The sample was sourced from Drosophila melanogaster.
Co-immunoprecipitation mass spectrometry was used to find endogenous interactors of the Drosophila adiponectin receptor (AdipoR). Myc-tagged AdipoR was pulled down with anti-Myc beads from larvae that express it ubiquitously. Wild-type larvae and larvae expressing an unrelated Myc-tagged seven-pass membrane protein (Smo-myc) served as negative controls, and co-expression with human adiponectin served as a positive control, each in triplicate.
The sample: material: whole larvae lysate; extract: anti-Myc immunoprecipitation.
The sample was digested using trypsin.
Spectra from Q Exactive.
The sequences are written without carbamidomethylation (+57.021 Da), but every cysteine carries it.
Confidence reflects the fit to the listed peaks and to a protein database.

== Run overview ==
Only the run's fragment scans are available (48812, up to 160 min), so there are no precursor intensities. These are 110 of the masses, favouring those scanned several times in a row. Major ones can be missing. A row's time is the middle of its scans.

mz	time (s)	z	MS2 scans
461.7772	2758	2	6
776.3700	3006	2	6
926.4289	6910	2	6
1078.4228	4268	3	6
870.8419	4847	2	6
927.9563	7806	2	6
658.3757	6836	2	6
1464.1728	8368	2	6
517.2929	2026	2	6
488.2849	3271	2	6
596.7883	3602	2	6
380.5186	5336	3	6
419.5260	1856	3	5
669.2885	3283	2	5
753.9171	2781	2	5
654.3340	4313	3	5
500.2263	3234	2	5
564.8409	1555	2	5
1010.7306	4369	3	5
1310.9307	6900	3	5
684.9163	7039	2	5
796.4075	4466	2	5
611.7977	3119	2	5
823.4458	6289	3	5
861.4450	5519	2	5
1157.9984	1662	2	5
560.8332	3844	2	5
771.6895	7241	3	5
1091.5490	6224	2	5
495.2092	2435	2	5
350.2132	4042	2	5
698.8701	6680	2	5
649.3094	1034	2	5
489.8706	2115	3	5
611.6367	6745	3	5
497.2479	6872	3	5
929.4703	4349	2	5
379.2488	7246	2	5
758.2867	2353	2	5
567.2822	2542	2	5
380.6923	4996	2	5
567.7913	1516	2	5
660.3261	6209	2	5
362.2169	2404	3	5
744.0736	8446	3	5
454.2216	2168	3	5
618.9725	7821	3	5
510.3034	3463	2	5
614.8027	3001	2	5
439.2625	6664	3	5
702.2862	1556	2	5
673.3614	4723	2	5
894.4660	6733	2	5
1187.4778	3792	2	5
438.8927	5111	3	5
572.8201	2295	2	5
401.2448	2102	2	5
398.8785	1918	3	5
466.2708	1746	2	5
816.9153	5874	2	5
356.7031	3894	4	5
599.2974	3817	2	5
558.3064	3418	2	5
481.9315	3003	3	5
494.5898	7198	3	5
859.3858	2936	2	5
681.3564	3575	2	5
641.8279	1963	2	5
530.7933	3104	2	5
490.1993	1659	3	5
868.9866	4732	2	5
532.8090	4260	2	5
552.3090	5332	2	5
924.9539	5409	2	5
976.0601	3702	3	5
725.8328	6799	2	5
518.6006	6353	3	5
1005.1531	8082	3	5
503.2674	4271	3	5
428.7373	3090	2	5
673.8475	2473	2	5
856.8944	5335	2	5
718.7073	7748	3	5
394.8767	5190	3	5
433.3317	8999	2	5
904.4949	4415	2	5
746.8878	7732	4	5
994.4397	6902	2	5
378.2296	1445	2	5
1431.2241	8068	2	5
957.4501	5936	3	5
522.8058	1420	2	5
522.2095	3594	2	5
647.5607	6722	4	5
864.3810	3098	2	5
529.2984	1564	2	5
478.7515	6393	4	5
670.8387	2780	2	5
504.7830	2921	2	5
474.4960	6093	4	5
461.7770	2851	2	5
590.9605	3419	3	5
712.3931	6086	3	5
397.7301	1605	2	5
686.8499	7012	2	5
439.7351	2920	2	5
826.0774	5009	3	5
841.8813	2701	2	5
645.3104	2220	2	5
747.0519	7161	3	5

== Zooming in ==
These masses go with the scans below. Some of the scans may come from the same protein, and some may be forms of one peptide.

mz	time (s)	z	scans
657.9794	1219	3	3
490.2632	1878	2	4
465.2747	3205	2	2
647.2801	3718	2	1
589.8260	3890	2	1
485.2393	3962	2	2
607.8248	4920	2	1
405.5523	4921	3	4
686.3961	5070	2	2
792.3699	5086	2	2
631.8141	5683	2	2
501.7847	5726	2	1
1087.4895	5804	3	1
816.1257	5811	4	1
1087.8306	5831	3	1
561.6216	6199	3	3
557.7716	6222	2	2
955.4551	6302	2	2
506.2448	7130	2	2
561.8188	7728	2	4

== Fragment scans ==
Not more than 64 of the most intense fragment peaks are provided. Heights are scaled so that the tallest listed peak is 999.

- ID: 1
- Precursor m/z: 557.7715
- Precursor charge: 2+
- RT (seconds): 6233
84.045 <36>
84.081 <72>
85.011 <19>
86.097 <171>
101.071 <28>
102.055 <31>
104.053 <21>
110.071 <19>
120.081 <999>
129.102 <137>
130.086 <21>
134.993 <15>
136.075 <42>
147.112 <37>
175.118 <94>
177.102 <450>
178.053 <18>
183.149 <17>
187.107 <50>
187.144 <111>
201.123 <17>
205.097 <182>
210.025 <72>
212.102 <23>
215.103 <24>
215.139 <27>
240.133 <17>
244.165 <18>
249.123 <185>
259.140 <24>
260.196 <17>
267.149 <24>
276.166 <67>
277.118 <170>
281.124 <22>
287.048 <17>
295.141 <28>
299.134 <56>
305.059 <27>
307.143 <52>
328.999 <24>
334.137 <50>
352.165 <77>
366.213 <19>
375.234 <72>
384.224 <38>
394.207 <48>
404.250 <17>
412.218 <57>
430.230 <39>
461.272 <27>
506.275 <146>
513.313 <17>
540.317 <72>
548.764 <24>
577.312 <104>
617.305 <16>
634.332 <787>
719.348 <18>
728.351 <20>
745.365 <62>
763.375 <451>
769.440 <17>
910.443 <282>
Assigned peaks: y1 +R 175.118, y2 +T 276.166, y3 +V 375.234, y4 +M 506.275, y5 +A 577.312, y6 +G 634.332, y7 +E 763.375, y8 +F 910.443, b2 +GF 205.097, b3 +F 352.165, y2-NH3 259.140, y6-NH3 617.305, y7-H2O 745.365, a2 177.102, parent-H2O++ 548.764, VT internal 201.123, FE-CO internal 249.123, FF-CO internal 267.149, FE internal 277.118, FF internal 295.141, FEG internal 334.137, Imm-E-H2O 84.045, Imm-E 102.055, Imm-M 104.053, Imm-F 120.081
Best candidate: GFFEGAMVTR (confidence 99%)

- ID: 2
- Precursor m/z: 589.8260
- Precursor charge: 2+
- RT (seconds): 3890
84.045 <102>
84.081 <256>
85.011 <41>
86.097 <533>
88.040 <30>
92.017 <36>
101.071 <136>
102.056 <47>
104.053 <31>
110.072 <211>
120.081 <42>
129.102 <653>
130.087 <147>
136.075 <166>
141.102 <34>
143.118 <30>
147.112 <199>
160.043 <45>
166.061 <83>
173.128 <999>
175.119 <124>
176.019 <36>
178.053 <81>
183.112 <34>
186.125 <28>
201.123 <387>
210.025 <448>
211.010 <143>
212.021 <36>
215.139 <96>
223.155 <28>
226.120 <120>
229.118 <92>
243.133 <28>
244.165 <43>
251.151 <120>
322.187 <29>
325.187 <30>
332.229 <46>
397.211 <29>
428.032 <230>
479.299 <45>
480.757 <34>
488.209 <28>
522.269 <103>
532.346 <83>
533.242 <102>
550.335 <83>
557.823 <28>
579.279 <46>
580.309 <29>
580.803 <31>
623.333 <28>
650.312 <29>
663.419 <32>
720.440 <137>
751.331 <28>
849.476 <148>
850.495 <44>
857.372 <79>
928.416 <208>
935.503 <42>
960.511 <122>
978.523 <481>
Assigned peaks: y1 +K 147.112, y3 +GK 332.229, y4 +F 479.299, y5 +A 550.335, y6 +L 663.419, y7 +G 720.440, y8 +E 849.476, y9 +E 978.523, b2 +TV 201.123, y1-H2O 129.102, y1-NH3 130.087, y9-H2O 960.511, y9-H2O++ 480.757, b2-H2O 183.112, a2 173.128, GK internal 186.125, VE internal 229.118, Imm-E-H2O 84.045, Imm-K-NH3 84.081, Imm-L/I 86.097, Imm-E 102.056, Imm-F 120.081
Best candidate: TVEEGLAFGKK (confidence 99%)

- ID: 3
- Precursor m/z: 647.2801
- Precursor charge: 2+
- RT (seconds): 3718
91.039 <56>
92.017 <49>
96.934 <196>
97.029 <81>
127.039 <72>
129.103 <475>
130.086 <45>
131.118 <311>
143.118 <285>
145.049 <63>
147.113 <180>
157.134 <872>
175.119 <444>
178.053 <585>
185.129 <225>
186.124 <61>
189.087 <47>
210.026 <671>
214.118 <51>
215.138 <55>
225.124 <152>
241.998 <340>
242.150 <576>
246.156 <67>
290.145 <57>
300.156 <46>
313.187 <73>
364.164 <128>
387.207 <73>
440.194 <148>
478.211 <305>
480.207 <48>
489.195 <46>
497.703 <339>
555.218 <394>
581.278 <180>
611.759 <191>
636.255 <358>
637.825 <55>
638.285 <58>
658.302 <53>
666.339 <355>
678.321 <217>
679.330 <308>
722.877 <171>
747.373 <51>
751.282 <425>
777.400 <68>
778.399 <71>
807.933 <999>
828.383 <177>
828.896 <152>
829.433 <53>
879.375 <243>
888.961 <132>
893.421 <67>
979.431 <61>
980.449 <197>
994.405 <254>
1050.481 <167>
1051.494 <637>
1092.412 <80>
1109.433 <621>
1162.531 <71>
Assigned peaks: y1 +R 175.119, y2 +D 290.145, y4 +CW 636.255, y5 +D 751.282, y6 +K 879.375, y6++ 440.194, y7 +D 994.405, y7++ 497.703, y8 +D 1109.433, y8++ 555.218, y9++ +L 611.759, b2 +AL 185.129, b3 +D 300.156, b6 +DKD 658.302, y7-NH3++ 489.195, y8-NH3 1092.412, a2 157.134, parent-H2O++ 638.285
Best candidate: ALDDKDCWDR (confidence 99%)
Apparently also in the isolation window: IQASDVSINCGK [z=2] - y1 147.113, b2 242.150, b3 313.187, y3 364.164, y4 478.211, y6 678.321, y10 1050.481

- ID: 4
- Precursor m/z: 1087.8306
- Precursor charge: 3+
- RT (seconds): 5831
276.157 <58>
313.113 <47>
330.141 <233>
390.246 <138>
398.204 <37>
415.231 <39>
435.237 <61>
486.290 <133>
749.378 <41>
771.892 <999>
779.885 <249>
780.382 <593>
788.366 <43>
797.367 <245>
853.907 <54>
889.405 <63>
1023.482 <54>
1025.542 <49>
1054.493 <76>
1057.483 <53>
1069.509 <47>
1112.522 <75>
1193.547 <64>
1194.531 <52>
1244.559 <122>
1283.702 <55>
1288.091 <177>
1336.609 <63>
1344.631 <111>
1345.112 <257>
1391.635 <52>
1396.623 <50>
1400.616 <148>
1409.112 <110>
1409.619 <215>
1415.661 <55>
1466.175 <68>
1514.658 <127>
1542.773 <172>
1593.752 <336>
Assigned peaks: y3 +SKR 390.246, y9 1023.482, y14 1593.752, y14++ 797.367, y15++ +I 853.907, y20++ 1193.547, y23++ +NST 1344.631, y24++ +E 1409.112, b3 +TNN 330.141, b18++ 1054.493, y14-H2O++ 788.366, y24-NH3++ 1400.616, b3-NH3 313.113, y24++ iso1 1409.619
Best candidate: TNNLENSTYDLCQIPKDTESQSESDSKR at M+2 (confidence 50%); else TNNLEN[+0.9840]STYDLCQIPKDTESQSESDSKR at M+1 (confidence 30%); else TNNLENSTYDLCQ[+0.9840]IPKDTESQSESDSKR at M+1 (confidence 10%)
A deamidated peptide is hard to tell from a heavier isotope of the unmodified one.

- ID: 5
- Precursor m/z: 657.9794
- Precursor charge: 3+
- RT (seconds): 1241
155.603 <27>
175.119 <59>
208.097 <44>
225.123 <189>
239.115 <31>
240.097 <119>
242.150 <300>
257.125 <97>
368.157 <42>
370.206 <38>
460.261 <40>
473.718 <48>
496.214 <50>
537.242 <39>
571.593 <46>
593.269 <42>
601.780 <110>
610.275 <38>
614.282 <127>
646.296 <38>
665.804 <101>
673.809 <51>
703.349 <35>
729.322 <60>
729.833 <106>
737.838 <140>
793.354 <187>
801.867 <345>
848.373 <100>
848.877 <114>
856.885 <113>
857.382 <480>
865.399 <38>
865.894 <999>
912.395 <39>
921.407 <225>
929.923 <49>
Assigned peaks: none made
Best candidate: unidentified

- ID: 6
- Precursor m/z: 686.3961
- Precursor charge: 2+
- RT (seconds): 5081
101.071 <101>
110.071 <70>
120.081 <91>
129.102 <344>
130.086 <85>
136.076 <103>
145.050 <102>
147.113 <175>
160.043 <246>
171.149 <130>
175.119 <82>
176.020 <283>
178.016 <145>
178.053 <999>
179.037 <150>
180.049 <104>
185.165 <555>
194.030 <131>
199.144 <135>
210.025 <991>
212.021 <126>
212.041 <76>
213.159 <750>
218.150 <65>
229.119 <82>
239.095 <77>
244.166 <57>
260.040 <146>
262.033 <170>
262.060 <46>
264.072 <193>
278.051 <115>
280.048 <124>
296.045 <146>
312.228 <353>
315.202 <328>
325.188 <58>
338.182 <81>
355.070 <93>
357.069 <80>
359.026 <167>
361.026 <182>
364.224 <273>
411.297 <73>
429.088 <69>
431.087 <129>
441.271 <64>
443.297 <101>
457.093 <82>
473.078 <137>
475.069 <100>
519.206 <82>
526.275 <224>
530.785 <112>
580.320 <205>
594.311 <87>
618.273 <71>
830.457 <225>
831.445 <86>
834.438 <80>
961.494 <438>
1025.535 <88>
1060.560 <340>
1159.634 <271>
Assigned peaks: y1 +K 147.113, y2 +A 218.150, y3 +P 315.202, y4 +K 443.297, y7 +CNL 830.457, y8 +M 961.494, y9 +V 1060.560, y9++ 530.785, y10 +V 1159.634, y10++ 580.320, b2 +LV 213.159, b3 +V 312.228, b4 +V 411.297, y1-H2O 129.102, y1-NH3 130.086, a2 185.165, MCNL internal 519.206
Best candidate: LVVVMCNLKPAK (confidence 99%)

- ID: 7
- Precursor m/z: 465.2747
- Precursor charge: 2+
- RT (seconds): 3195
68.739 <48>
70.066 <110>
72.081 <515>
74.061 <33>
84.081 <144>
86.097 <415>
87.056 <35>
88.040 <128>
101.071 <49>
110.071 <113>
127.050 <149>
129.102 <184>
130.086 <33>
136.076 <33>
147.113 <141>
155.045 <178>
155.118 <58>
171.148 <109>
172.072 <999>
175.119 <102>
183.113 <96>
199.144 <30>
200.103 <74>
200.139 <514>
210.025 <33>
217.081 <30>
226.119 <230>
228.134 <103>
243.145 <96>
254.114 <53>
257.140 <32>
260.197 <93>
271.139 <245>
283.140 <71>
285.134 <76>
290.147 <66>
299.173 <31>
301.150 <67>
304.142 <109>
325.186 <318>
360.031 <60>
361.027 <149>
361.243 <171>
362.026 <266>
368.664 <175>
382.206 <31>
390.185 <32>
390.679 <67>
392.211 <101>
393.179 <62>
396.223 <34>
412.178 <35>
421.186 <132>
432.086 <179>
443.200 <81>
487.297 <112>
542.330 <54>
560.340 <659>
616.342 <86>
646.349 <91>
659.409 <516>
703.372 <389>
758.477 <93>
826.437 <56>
Assigned peaks: y1 +K 147.113, y2 +L 260.197, y3 +T 361.243, y5 +AQ 560.340, y6 +V 659.409, y7 +V 758.477, b2 +GN 172.072, b3 +V 271.139, y1-H2O 129.102, y1-NH3 130.086, y5-H2O 542.330, b2-NH3 155.045, b3-NH3 254.114, a3 243.145, VV-CO internal 171.148, VV internal 199.144, AQ internal 200.103, AQT-H2O internal 283.140, VAQ internal 299.173, AQT internal 301.150, Imm-V 72.081, Imm-T 74.061, Imm-K-NH3 84.081, Imm-L/I 86.097, Imm-N 87.056, Imm-Q 101.071
Best candidate: GNVVAQTLK (confidence 99%)

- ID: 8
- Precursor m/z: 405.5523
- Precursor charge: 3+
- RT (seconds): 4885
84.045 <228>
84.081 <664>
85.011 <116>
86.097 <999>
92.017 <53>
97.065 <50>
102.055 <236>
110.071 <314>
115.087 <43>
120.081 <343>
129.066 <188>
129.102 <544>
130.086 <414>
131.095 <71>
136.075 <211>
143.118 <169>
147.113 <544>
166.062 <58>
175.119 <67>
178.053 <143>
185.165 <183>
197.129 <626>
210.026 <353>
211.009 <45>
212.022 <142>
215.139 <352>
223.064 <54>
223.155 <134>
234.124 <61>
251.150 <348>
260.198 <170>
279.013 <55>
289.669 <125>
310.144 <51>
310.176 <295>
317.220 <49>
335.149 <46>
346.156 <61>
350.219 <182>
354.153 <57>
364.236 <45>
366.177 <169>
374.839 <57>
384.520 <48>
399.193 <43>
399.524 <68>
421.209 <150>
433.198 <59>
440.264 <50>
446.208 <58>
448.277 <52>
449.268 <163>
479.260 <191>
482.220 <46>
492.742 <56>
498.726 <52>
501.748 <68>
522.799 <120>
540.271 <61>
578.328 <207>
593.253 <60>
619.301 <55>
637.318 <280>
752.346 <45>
Assigned peaks: y1 +K 147.113, y2 +Y 310.176, y4 +TE 540.271, y5 +P 637.318, y6 +D 752.346, y8++ +HI 501.748, b3 +VLH 350.219, b5 +ID 578.328, b5++ 289.669, y1-H2O 129.102, y1-NH3 130.086, y3-H2O 421.209, y8-H2O++ 492.742, a2 185.165, LHI internal 364.236, HID internal 366.177, LHID internal 479.260, Imm-E-H2O 84.045, Imm-K-NH3 84.081, Imm-L/I 86.097, Imm-E 102.055, Imm-H 110.071, Imm-Y 136.075
Best candidate: VLHIDPTEYK (confidence 99%)

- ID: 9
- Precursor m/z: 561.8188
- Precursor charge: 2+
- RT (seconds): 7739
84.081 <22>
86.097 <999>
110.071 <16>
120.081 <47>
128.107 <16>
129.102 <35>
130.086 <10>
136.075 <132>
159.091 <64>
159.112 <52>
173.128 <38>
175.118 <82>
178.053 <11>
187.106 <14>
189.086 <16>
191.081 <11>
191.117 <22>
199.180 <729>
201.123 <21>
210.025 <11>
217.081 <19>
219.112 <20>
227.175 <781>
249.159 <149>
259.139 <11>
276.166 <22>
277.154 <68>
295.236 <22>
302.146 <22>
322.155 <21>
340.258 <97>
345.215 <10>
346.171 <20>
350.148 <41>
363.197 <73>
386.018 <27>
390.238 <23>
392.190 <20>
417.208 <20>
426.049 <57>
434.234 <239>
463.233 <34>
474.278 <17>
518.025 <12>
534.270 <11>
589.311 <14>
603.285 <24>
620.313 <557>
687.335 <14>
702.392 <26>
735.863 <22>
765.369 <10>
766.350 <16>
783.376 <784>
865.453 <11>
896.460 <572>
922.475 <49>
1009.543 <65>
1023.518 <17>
Assigned peaks: none made
Best candidate: unknown

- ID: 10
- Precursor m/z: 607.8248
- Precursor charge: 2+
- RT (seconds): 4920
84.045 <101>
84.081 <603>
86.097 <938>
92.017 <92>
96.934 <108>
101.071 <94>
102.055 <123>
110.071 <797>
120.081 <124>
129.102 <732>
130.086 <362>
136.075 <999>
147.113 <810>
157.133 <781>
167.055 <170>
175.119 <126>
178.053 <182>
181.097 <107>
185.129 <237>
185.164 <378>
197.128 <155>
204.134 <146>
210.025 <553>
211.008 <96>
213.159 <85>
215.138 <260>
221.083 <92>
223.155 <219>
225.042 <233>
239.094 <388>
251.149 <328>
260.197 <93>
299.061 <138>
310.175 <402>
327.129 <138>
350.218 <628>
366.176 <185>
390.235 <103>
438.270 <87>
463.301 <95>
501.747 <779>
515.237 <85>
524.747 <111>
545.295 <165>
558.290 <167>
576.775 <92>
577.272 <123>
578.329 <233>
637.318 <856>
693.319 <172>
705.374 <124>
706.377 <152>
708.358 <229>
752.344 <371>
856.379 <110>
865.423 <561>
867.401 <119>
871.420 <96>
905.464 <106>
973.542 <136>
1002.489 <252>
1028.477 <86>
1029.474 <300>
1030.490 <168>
The same neutral mass as scan 8, in a different charge state. Recurring here: that scan's b3, b5, y1, y2, y5, y6 and y8++.
Assigned peaks: y1 +K 147.113, y2 +Y 310.175, y5 +PTE 637.318, y6 +D 752.344, y7 +I 865.423, y8 +H 1002.489, y8++ 501.747, y9++ +L 558.290, b2 +VL 213.159, b3 +H 350.218, b4 +I 463.301, b5 +D 578.329, b8 +PTE 905.464, y1-H2O 129.102, y1-NH3 130.086, a2 185.164, LH-CO internal 223.155, LH internal 251.149, HID internal 366.176, Imm-E-H2O 84.045, Imm-K-NH3 84.081, Imm-L/I 86.097, Imm-E 102.055, Imm-H 110.071, Imm-Y 136.075
Best candidate: VLHIDPTEYK (confidence 99%)

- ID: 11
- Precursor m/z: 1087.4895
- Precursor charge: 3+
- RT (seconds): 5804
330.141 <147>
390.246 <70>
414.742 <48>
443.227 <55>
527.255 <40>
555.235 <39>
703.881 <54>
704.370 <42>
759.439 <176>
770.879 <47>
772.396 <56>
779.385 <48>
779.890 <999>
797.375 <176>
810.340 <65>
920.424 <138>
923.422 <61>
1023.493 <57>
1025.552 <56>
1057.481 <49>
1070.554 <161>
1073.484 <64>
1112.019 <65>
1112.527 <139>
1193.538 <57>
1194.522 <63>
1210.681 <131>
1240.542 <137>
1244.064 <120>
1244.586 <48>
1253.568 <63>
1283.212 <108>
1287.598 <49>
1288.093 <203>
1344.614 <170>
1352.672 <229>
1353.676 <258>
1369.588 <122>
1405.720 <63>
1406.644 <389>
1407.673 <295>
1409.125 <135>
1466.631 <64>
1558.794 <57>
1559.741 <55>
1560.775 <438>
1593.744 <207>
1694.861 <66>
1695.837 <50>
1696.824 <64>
Assigned peaks: y3 +SKR 390.246, y9 1023.493, y11 +TE 1253.568, y14 +PKD 1593.744, y14++ 797.375, y19++ 1112.019, y20++ +Y 1193.538, y21++ +T 1244.064, y22++ +S 1287.598, y23++ +N 1344.614, y24++ +E 1409.125, b3 +TNN 330.141, b4 +L 443.227, b5-NH3 555.235, b24-NH3++ 1369.588, y19++ iso1 1112.527, y22++ iso1 1288.093
Best candidate: TNNLENSTYDLCQIPKDTESQSESDSKR at M+1 (confidence 85%)

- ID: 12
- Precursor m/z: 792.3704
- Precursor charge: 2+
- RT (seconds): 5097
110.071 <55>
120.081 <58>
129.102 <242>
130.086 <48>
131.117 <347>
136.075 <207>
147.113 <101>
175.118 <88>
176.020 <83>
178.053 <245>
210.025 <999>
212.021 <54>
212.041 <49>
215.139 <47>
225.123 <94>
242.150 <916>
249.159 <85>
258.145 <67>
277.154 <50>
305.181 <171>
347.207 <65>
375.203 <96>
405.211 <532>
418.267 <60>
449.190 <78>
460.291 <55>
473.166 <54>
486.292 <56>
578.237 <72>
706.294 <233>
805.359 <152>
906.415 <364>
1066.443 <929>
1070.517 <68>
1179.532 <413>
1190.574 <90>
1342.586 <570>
Assigned peaks: y1 +R 175.118, y3 +NC 449.190, y4 +E 578.237, y5 +Q 706.294, y6 +V 805.359, y7 +T 906.415, y8 +C 1066.443, y9 +L 1179.532, y10 +Y 1342.586, b2 +LQ 242.150, b3 +Y 405.211, b2-NH3 225.123, YL-CO internal 249.159, YL internal 277.154, Imm-Y 136.075
Best candidate: LQYLCTVQENCR (confidence 99%)

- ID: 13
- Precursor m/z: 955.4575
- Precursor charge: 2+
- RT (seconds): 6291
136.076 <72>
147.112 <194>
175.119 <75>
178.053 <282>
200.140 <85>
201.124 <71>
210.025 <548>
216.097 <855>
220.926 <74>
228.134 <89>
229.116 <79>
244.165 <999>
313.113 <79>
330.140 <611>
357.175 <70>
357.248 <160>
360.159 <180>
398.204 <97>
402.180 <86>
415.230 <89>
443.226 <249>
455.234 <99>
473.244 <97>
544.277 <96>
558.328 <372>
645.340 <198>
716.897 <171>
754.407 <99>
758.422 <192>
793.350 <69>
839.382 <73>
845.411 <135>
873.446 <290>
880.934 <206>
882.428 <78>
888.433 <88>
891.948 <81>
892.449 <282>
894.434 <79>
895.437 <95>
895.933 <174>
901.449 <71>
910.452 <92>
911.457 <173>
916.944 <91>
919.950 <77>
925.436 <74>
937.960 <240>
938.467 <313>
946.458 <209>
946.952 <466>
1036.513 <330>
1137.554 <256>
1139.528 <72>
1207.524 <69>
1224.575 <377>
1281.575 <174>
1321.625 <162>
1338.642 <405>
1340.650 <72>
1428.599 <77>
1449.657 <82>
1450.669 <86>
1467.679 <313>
Assigned peaks: y1 +K 147.112, y2 +P 244.165, y3 +I 357.248, y5 +CQ 645.340, y6 +L 758.422, y7 +D 873.446, y8 +Y 1036.513, y9 +T 1137.554, y10 +S 1224.575, y11 +N 1338.642, y12 +E 1467.679, b2 +TN 216.097, b3 +N 330.140, b4 +L 443.226, y11-NH3 1321.625, y12-H2O 1449.657, y12-NH3 1450.669, y14-NH3++ 839.382, y15-H2O++ 895.933, b3-NH3 313.113, a4 415.230, parent-H2O++ 946.458, parent-NH3++ 946.952, NL-CO internal 200.140, DL-CO internal 201.124, NL internal 228.134, DL internal 229.116, NLE internal 357.175, LCQ internal 402.180, Imm-Y 136.076
Best candidate: TNNLENSTYDLCQIPK (confidence 90%)

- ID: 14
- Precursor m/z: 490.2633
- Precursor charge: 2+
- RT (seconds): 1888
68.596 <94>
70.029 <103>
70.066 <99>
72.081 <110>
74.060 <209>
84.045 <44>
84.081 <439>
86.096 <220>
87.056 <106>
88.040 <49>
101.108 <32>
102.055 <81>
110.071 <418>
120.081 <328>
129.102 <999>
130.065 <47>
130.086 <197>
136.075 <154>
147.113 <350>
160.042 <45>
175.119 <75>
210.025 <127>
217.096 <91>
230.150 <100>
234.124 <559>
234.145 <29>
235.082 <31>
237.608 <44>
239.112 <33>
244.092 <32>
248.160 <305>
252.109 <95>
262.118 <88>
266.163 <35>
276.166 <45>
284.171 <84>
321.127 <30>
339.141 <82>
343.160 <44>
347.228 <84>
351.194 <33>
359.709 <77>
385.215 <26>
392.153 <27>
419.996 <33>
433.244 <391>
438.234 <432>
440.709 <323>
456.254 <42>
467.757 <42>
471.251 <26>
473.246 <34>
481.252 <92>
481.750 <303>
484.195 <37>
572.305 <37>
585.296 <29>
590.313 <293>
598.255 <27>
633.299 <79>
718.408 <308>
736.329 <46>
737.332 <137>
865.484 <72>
Assigned peaks: y1 +K 147.113, y2 +T 248.160, y3 +V 347.228, y5 +NE 590.313, y6 +K 718.408, y6++ 359.709, y7 +F 865.484, y7++ 433.244, b2 +NF 262.118, b5 +KNE 633.299, y1-H2O 129.102, y1-NH3 130.086, y2-H2O 230.150, y5-H2O 572.305, y6-NH3++ 351.194, a1 87.056, a2 234.124, parent-NH3++ 481.750, NE internal 244.092, NEV internal 343.160, Imm-V 72.081, Imm-T 74.060, Imm-E-H2O 84.045, Imm-K-NH3 84.081, Imm-K 101.108, Imm-E 102.055, Imm-F 120.081
Best candidate: NFKNEVTK (confidence 99%)

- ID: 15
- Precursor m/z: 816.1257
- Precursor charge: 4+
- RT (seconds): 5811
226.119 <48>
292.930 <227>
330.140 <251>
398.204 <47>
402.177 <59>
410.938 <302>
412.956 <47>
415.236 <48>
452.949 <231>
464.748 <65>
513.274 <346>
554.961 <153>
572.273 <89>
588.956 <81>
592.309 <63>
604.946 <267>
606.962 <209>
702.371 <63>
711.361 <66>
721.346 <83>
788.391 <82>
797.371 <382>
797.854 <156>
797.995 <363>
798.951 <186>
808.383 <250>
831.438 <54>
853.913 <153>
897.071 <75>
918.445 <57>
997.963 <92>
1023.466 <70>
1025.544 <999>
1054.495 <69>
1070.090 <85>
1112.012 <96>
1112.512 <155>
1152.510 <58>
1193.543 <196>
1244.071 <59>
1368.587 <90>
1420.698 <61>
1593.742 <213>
Assigned peaks: y5 592.309, y6 +E 721.346, y7 +S 808.383, y9 +SQ 1023.466, y10 +E 1152.510, y12 +DT 1368.587, y14 +PK 1593.742, y14++ 797.371, y15++ +I 853.913, y17++ +CQ 997.963, y19++ +DL 1112.012, y20++ +Y 1193.543, y21++ +T 1244.071, b3 +TNN 330.140, b5 +LE 572.273, b18++ 1054.495, y8-H2O 918.445, y19++ iso1 1112.512
Best candidate: TNNLENSTYDLCQIPKDTESQSESDSKR at M+2 (confidence 98%)

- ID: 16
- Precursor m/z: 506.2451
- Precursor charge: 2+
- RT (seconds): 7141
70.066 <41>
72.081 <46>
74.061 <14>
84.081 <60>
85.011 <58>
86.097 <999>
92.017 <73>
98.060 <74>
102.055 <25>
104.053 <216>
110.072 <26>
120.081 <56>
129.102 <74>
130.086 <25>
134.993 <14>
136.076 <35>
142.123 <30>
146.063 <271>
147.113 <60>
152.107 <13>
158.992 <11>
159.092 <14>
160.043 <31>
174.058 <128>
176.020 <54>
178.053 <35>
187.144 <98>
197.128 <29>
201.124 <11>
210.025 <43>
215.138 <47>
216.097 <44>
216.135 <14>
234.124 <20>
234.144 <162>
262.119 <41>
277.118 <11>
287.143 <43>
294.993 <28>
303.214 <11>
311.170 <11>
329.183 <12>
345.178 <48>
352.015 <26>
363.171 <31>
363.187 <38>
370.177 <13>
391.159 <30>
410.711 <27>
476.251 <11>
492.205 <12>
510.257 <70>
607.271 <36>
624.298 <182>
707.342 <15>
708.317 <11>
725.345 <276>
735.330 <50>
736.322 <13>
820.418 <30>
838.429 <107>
Assigned peaks: y1 +K 147.113, y2 +S 234.144, y3 +E 363.187, y4 +F 510.257, y5 +N 624.298, y6 +T 725.345, y7 +L 838.429, b1 +[+42.0106]-M 174.058, b2 +L 287.143, y1-H2O 129.102, y1-NH3 130.086, y2-H2O 216.135, y3-H2O 345.178, y5-NH3 607.271, y6-NH3 708.317, y7-H2O 820.418, y7-H2O++ 410.711, b3-H2O 370.177, a1 146.063, LT-CO internal 187.144, LT-H2O internal 197.128, LT internal 215.138, TN internal 216.097, NF-CO internal 234.124, NF internal 262.119, FE internal 277.118, LTN-H2O internal 311.170, LTN internal 329.183, NFE internal 391.159, LTNF internal 476.251, TNFE internal 492.205, Imm-T 74.061, Imm-K-NH3 84.081, Imm-L/I 86.097, Imm-E 102.055, Imm-M 104.053, Imm-F 120.081
Best candidate: [+42.0106]-MLTNFESK (confidence 99%)

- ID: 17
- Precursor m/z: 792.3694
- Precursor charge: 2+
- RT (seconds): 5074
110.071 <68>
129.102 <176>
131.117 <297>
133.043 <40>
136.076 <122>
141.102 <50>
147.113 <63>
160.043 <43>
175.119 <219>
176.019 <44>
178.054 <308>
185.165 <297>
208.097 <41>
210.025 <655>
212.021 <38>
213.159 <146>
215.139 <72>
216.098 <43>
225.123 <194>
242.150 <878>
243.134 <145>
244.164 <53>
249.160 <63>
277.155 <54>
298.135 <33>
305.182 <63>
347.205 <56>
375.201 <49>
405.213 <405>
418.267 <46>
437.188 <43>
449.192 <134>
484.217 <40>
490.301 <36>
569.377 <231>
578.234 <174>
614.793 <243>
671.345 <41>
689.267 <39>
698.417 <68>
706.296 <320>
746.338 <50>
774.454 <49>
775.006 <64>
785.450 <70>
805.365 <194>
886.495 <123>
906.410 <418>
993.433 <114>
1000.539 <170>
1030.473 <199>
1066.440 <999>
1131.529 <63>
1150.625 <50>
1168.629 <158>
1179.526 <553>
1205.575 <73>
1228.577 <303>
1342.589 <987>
The same precursor as scan 12 and at about the same time. The peaks in common include scan 12's y3, y4, y5, y6, y7, y8, y9 and y10.
Assigned peaks: y1 +R 175.119, y3 +NC 449.192, y4 +E 578.234, y5 +Q 706.296, y6 +V 805.365, y7 +T 906.410, y8 +C 1066.440, y9 +L 1179.526, y10 +Y 1342.589, b2 +LQ 242.150, b3 +Y 405.213, y5-NH3 689.267, b2-NH3 225.123, YL-CO internal 249.160, YL internal 277.155, YLC internal 437.188, Imm-C(cam) 133.043, Imm-Y 136.076
Best candidate: LQYLCTVQENCR (confidence 99%)
Apparently also in the isolation window: VIAENKYGQSDPANTSEPILAR [z=3] - b2 213.159, y5 569.377, y6 698.417, y7 785.450, y8 886.495, y9 1000.539, y11 1168.629, b11 1205.575

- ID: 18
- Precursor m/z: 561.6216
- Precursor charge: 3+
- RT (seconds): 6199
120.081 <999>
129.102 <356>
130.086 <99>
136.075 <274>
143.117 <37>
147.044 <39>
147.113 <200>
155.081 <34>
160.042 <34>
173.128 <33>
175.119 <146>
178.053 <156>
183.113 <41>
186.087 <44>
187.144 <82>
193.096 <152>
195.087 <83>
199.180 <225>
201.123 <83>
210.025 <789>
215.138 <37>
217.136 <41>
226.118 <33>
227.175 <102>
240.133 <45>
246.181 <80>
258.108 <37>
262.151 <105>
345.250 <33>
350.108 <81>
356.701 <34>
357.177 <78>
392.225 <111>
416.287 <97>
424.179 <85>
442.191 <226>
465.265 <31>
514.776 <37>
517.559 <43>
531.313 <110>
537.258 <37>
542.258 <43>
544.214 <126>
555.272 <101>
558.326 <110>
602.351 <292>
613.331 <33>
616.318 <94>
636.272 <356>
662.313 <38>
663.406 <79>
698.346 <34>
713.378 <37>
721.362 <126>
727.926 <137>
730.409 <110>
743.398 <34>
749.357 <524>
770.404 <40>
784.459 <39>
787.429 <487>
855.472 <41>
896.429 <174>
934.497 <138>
Assigned peaks: y1 +K 147.113, y2 +V 246.181, y3 +V 345.250, y3++ 173.128, y4 +A 416.287, y5 +D 531.313, y6 +A 602.351, y7 +Q 730.409, y8 +G 787.429, y9 +F 934.497, b2 +GH 195.087, b7 636.272, b8 +L 749.357, b9 +F 896.429, y1-H2O 129.102, y1-NH3 130.086, y7-NH3 713.378, y7-H2O++ 356.701, y8-NH3 770.404, a8 721.362, PG internal 155.081, GQ internal 186.087, PGA internal 226.118, ADA internal 258.108, ADAV internal 357.177, PGATD internal 442.191, Imm-F 120.081
Best candidate: GHPGATDLFGQADAVVK (confidence 99%)

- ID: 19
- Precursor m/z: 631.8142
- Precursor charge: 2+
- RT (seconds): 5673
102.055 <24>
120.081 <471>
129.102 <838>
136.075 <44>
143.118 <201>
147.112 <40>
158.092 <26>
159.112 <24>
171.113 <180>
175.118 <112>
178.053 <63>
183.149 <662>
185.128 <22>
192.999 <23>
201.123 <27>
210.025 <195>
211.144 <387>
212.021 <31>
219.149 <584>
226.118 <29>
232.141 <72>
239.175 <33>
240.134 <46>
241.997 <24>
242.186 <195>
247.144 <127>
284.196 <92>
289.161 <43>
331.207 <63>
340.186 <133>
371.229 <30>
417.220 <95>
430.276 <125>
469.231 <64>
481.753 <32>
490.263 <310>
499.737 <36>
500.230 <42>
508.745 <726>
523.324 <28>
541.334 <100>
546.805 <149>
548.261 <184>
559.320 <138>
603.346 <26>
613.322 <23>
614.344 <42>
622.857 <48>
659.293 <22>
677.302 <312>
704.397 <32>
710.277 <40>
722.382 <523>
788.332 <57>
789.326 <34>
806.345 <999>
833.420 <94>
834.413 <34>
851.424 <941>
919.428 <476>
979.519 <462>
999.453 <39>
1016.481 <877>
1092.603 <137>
Assigned peaks: y1 +R 175.118, y2 +N 289.161, y3 +Q 417.220, y4 +M 548.261, y5 +E 677.302, y6 +E 806.345, y7 +L 919.428, y8 +P 1016.481, y8++ 508.745, b2 +FV 247.144, y1-NH3 158.092, y5-H2O 659.293, y6-H2O 788.332, y6-NH3 789.326, y8-NH3 999.453, y8-H2O++ 499.737, y8-NH3++ 500.230, a2 219.149, PL-CO internal 183.149, PL internal 211.144, PLE internal 340.186, PLEE internal 469.231, Imm-E 102.055, Imm-F 120.081
Best candidate: FVPLEEMQNR (confidence 99%)
Apparently also in the isolation window: GLLKEYEVVGR [z=2] - b2 171.113, y2 232.141, b3 284.196, y3 331.207, y4 430.276, b5 541.334, y5 559.320, b6 704.397, y6 722.382, y7 851.424, y8 979.519, y9 1092.603

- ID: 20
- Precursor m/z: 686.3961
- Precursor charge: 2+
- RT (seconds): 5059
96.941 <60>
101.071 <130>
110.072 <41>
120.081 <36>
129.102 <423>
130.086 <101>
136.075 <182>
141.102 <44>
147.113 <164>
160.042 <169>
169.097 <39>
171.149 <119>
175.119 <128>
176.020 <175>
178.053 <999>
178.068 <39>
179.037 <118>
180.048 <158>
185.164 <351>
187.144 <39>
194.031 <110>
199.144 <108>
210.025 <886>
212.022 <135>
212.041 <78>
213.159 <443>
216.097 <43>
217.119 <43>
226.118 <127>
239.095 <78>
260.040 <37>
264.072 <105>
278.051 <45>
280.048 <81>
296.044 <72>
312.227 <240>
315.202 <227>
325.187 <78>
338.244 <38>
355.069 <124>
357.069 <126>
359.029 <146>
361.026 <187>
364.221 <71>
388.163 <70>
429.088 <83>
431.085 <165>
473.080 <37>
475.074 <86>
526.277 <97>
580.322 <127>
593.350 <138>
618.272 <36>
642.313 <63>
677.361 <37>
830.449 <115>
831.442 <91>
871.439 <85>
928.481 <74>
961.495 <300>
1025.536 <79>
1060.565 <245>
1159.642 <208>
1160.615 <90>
The same precursor as scan 6 and at about the same time. The peaks in common include that scan's b3, y1, y3, y7, y8, y9, y10 and y10++.
Assigned peaks: y1 +K 147.113, y3 +PA 315.202, y7 830.449, y8 +M 961.495, y9 +V 1060.565, y10 +V 1159.642, y10++ 580.322, b2 +LV 213.159, b3 +V 312.227, y1-H2O 129.102, y1-NH3 130.086, a2 185.164, CNL internal 388.163
Best candidate: LVVVMCNLKPAK (confidence 99%)

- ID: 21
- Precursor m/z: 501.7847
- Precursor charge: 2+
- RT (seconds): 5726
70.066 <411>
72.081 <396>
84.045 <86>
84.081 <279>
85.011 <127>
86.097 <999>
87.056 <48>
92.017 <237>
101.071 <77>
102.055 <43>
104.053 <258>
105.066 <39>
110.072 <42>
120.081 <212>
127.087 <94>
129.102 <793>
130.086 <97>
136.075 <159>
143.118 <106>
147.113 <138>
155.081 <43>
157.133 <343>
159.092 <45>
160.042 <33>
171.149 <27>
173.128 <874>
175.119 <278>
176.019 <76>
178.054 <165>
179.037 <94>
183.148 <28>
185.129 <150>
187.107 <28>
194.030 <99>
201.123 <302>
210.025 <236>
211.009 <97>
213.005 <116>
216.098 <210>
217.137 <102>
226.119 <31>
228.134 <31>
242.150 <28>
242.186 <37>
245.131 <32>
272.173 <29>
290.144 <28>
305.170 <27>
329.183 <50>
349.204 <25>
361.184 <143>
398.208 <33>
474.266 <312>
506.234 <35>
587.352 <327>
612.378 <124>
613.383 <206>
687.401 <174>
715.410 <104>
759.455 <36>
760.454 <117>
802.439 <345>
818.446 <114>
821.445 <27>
Assigned peaks: y1 +R 175.119, y2 +D 290.144, y3 +A 361.184, y4 +L 474.266, y5 +I 587.352, y6 +Q 715.410, y7 +S 802.439, b2 +SL 201.123, y6-H2O++ 349.204, b4-H2O 398.208, a2 173.128, LSQ internal 329.183, Imm-Q-NH3 84.045, Imm-L/I 86.097, Imm-Q 101.071
Best candidate: SLSQILADR (confidence 99%)

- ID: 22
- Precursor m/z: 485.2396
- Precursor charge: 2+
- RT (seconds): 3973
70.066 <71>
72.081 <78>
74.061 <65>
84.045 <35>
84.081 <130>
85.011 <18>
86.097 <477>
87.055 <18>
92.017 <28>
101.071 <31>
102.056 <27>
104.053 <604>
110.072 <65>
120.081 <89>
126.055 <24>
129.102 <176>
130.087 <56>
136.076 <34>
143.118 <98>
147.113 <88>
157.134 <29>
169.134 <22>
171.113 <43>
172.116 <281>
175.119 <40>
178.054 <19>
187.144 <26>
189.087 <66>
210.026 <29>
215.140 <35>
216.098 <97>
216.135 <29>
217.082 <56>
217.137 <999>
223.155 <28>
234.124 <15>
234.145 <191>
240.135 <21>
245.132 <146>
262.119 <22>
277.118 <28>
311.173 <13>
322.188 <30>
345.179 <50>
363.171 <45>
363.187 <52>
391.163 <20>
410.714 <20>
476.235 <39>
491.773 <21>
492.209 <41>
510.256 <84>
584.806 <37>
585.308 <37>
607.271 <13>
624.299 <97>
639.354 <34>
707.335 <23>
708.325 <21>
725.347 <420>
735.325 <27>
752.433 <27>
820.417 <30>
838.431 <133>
Against scan 16, this peptide measures about 42.01 Da lighter. Recurring here: that scan's y1, y2, y3, y4, y5, y6 and y7. Moved by the same mass: that scan's b2 to 245.132.
Assigned peaks: y1 +K 147.113, y2 +S 234.145, y3 +E 363.187, y4 +F 510.256, y5 +N 624.299, y6 +T 725.347, y7 +L 838.431, b2 +ML 245.132, y1-H2O 129.102, y1-NH3 130.087, y2-H2O 216.135, y3-H2O 345.179, y5-NH3 607.271, y6-H2O 707.335, y6-NH3 708.325, y7-H2O 820.417, y7-H2O++ 410.714, a2 217.137, parent-H2O++ 476.235, LT-CO internal 187.144, ES-CO internal 189.087, LT internal 215.140, TN internal 216.098, ES internal 217.082, NF-CO internal 234.124, NF internal 262.119, FE internal 277.118, NFE internal 391.163, TNFE internal 492.209, Imm-T 74.061, Imm-E-H2O 84.045, Imm-K-NH3 84.081, Imm-L/I 86.097, Imm-N 87.055, Imm-E 102.056, Imm-M 104.053, Imm-F 120.081
Best candidate: MLTNFESK (confidence 99%)

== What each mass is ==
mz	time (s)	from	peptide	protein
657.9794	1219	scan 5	unassigned	-
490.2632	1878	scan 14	NFKNEVTK	alphaCOP
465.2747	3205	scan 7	GNVVAQTLK	AIMP1
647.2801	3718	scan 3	ALDDKDCWDR	alphaCOP
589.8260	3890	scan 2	TVEEGLAFGKK	peng
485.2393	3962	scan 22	MLTNFESK	alphaCOP
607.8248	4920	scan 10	VLHIDPTEYK	alphaCOP
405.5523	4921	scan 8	VLHIDPTEYK	alphaCOP
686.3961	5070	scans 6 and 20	LVVVMCNLKPAK	AIMP1
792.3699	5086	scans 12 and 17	LQYLCTVQENCR	alphaCOP
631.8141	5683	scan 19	FVPLEEMQNR	AIMP1
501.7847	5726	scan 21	SLSQILADR	peng
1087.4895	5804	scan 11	TNNLENSTYDLCQIPKDTESQSESDSKR at M+1	alphaCOP
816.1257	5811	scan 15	TNNLENSTYDLCQIPKDTESQSESDSKR at M+2	alphaCOP
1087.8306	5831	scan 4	TNNLENSTYDLCQIPKDTESQSESDSKR at M+2 (uncertain)	alphaCOP
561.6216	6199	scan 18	GHPGATDLFGQADAVVK	alphaCOP
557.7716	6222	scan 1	GFFEGAMVTR	alphaCOP
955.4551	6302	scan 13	TNNLENSTYDLCQIPK	alphaCOP
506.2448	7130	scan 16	[+42.0106]-MLTNFESK	alphaCOP
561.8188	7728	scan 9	unassigned	-

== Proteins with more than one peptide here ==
- Scans 1, 3, 4, 8, 10, 11, 12, 13, 14, 15, 16, 17, 18 and 22: 9 peptides of Coatomer subunit alpha (alphaCOP, O77285). These scans cover residues 1-8, 185-201, 385-412, 439-446, 517-528, 588-597, 666-675 and 815-824 of its 1234 residues.
- Scans 2 and 21: 2 peptides of Protein penguin (peng, O61345). These scans cover residues 463-473 and 713-721 of its 737 residues.
- Scans 6, 7, 19 and 20: 3 peptides of AaRS-interacting multifunctional protein 1 (AIMP1, A1Z7K8). These scans cover residues 207-228 and 310-318 of its 323 residues.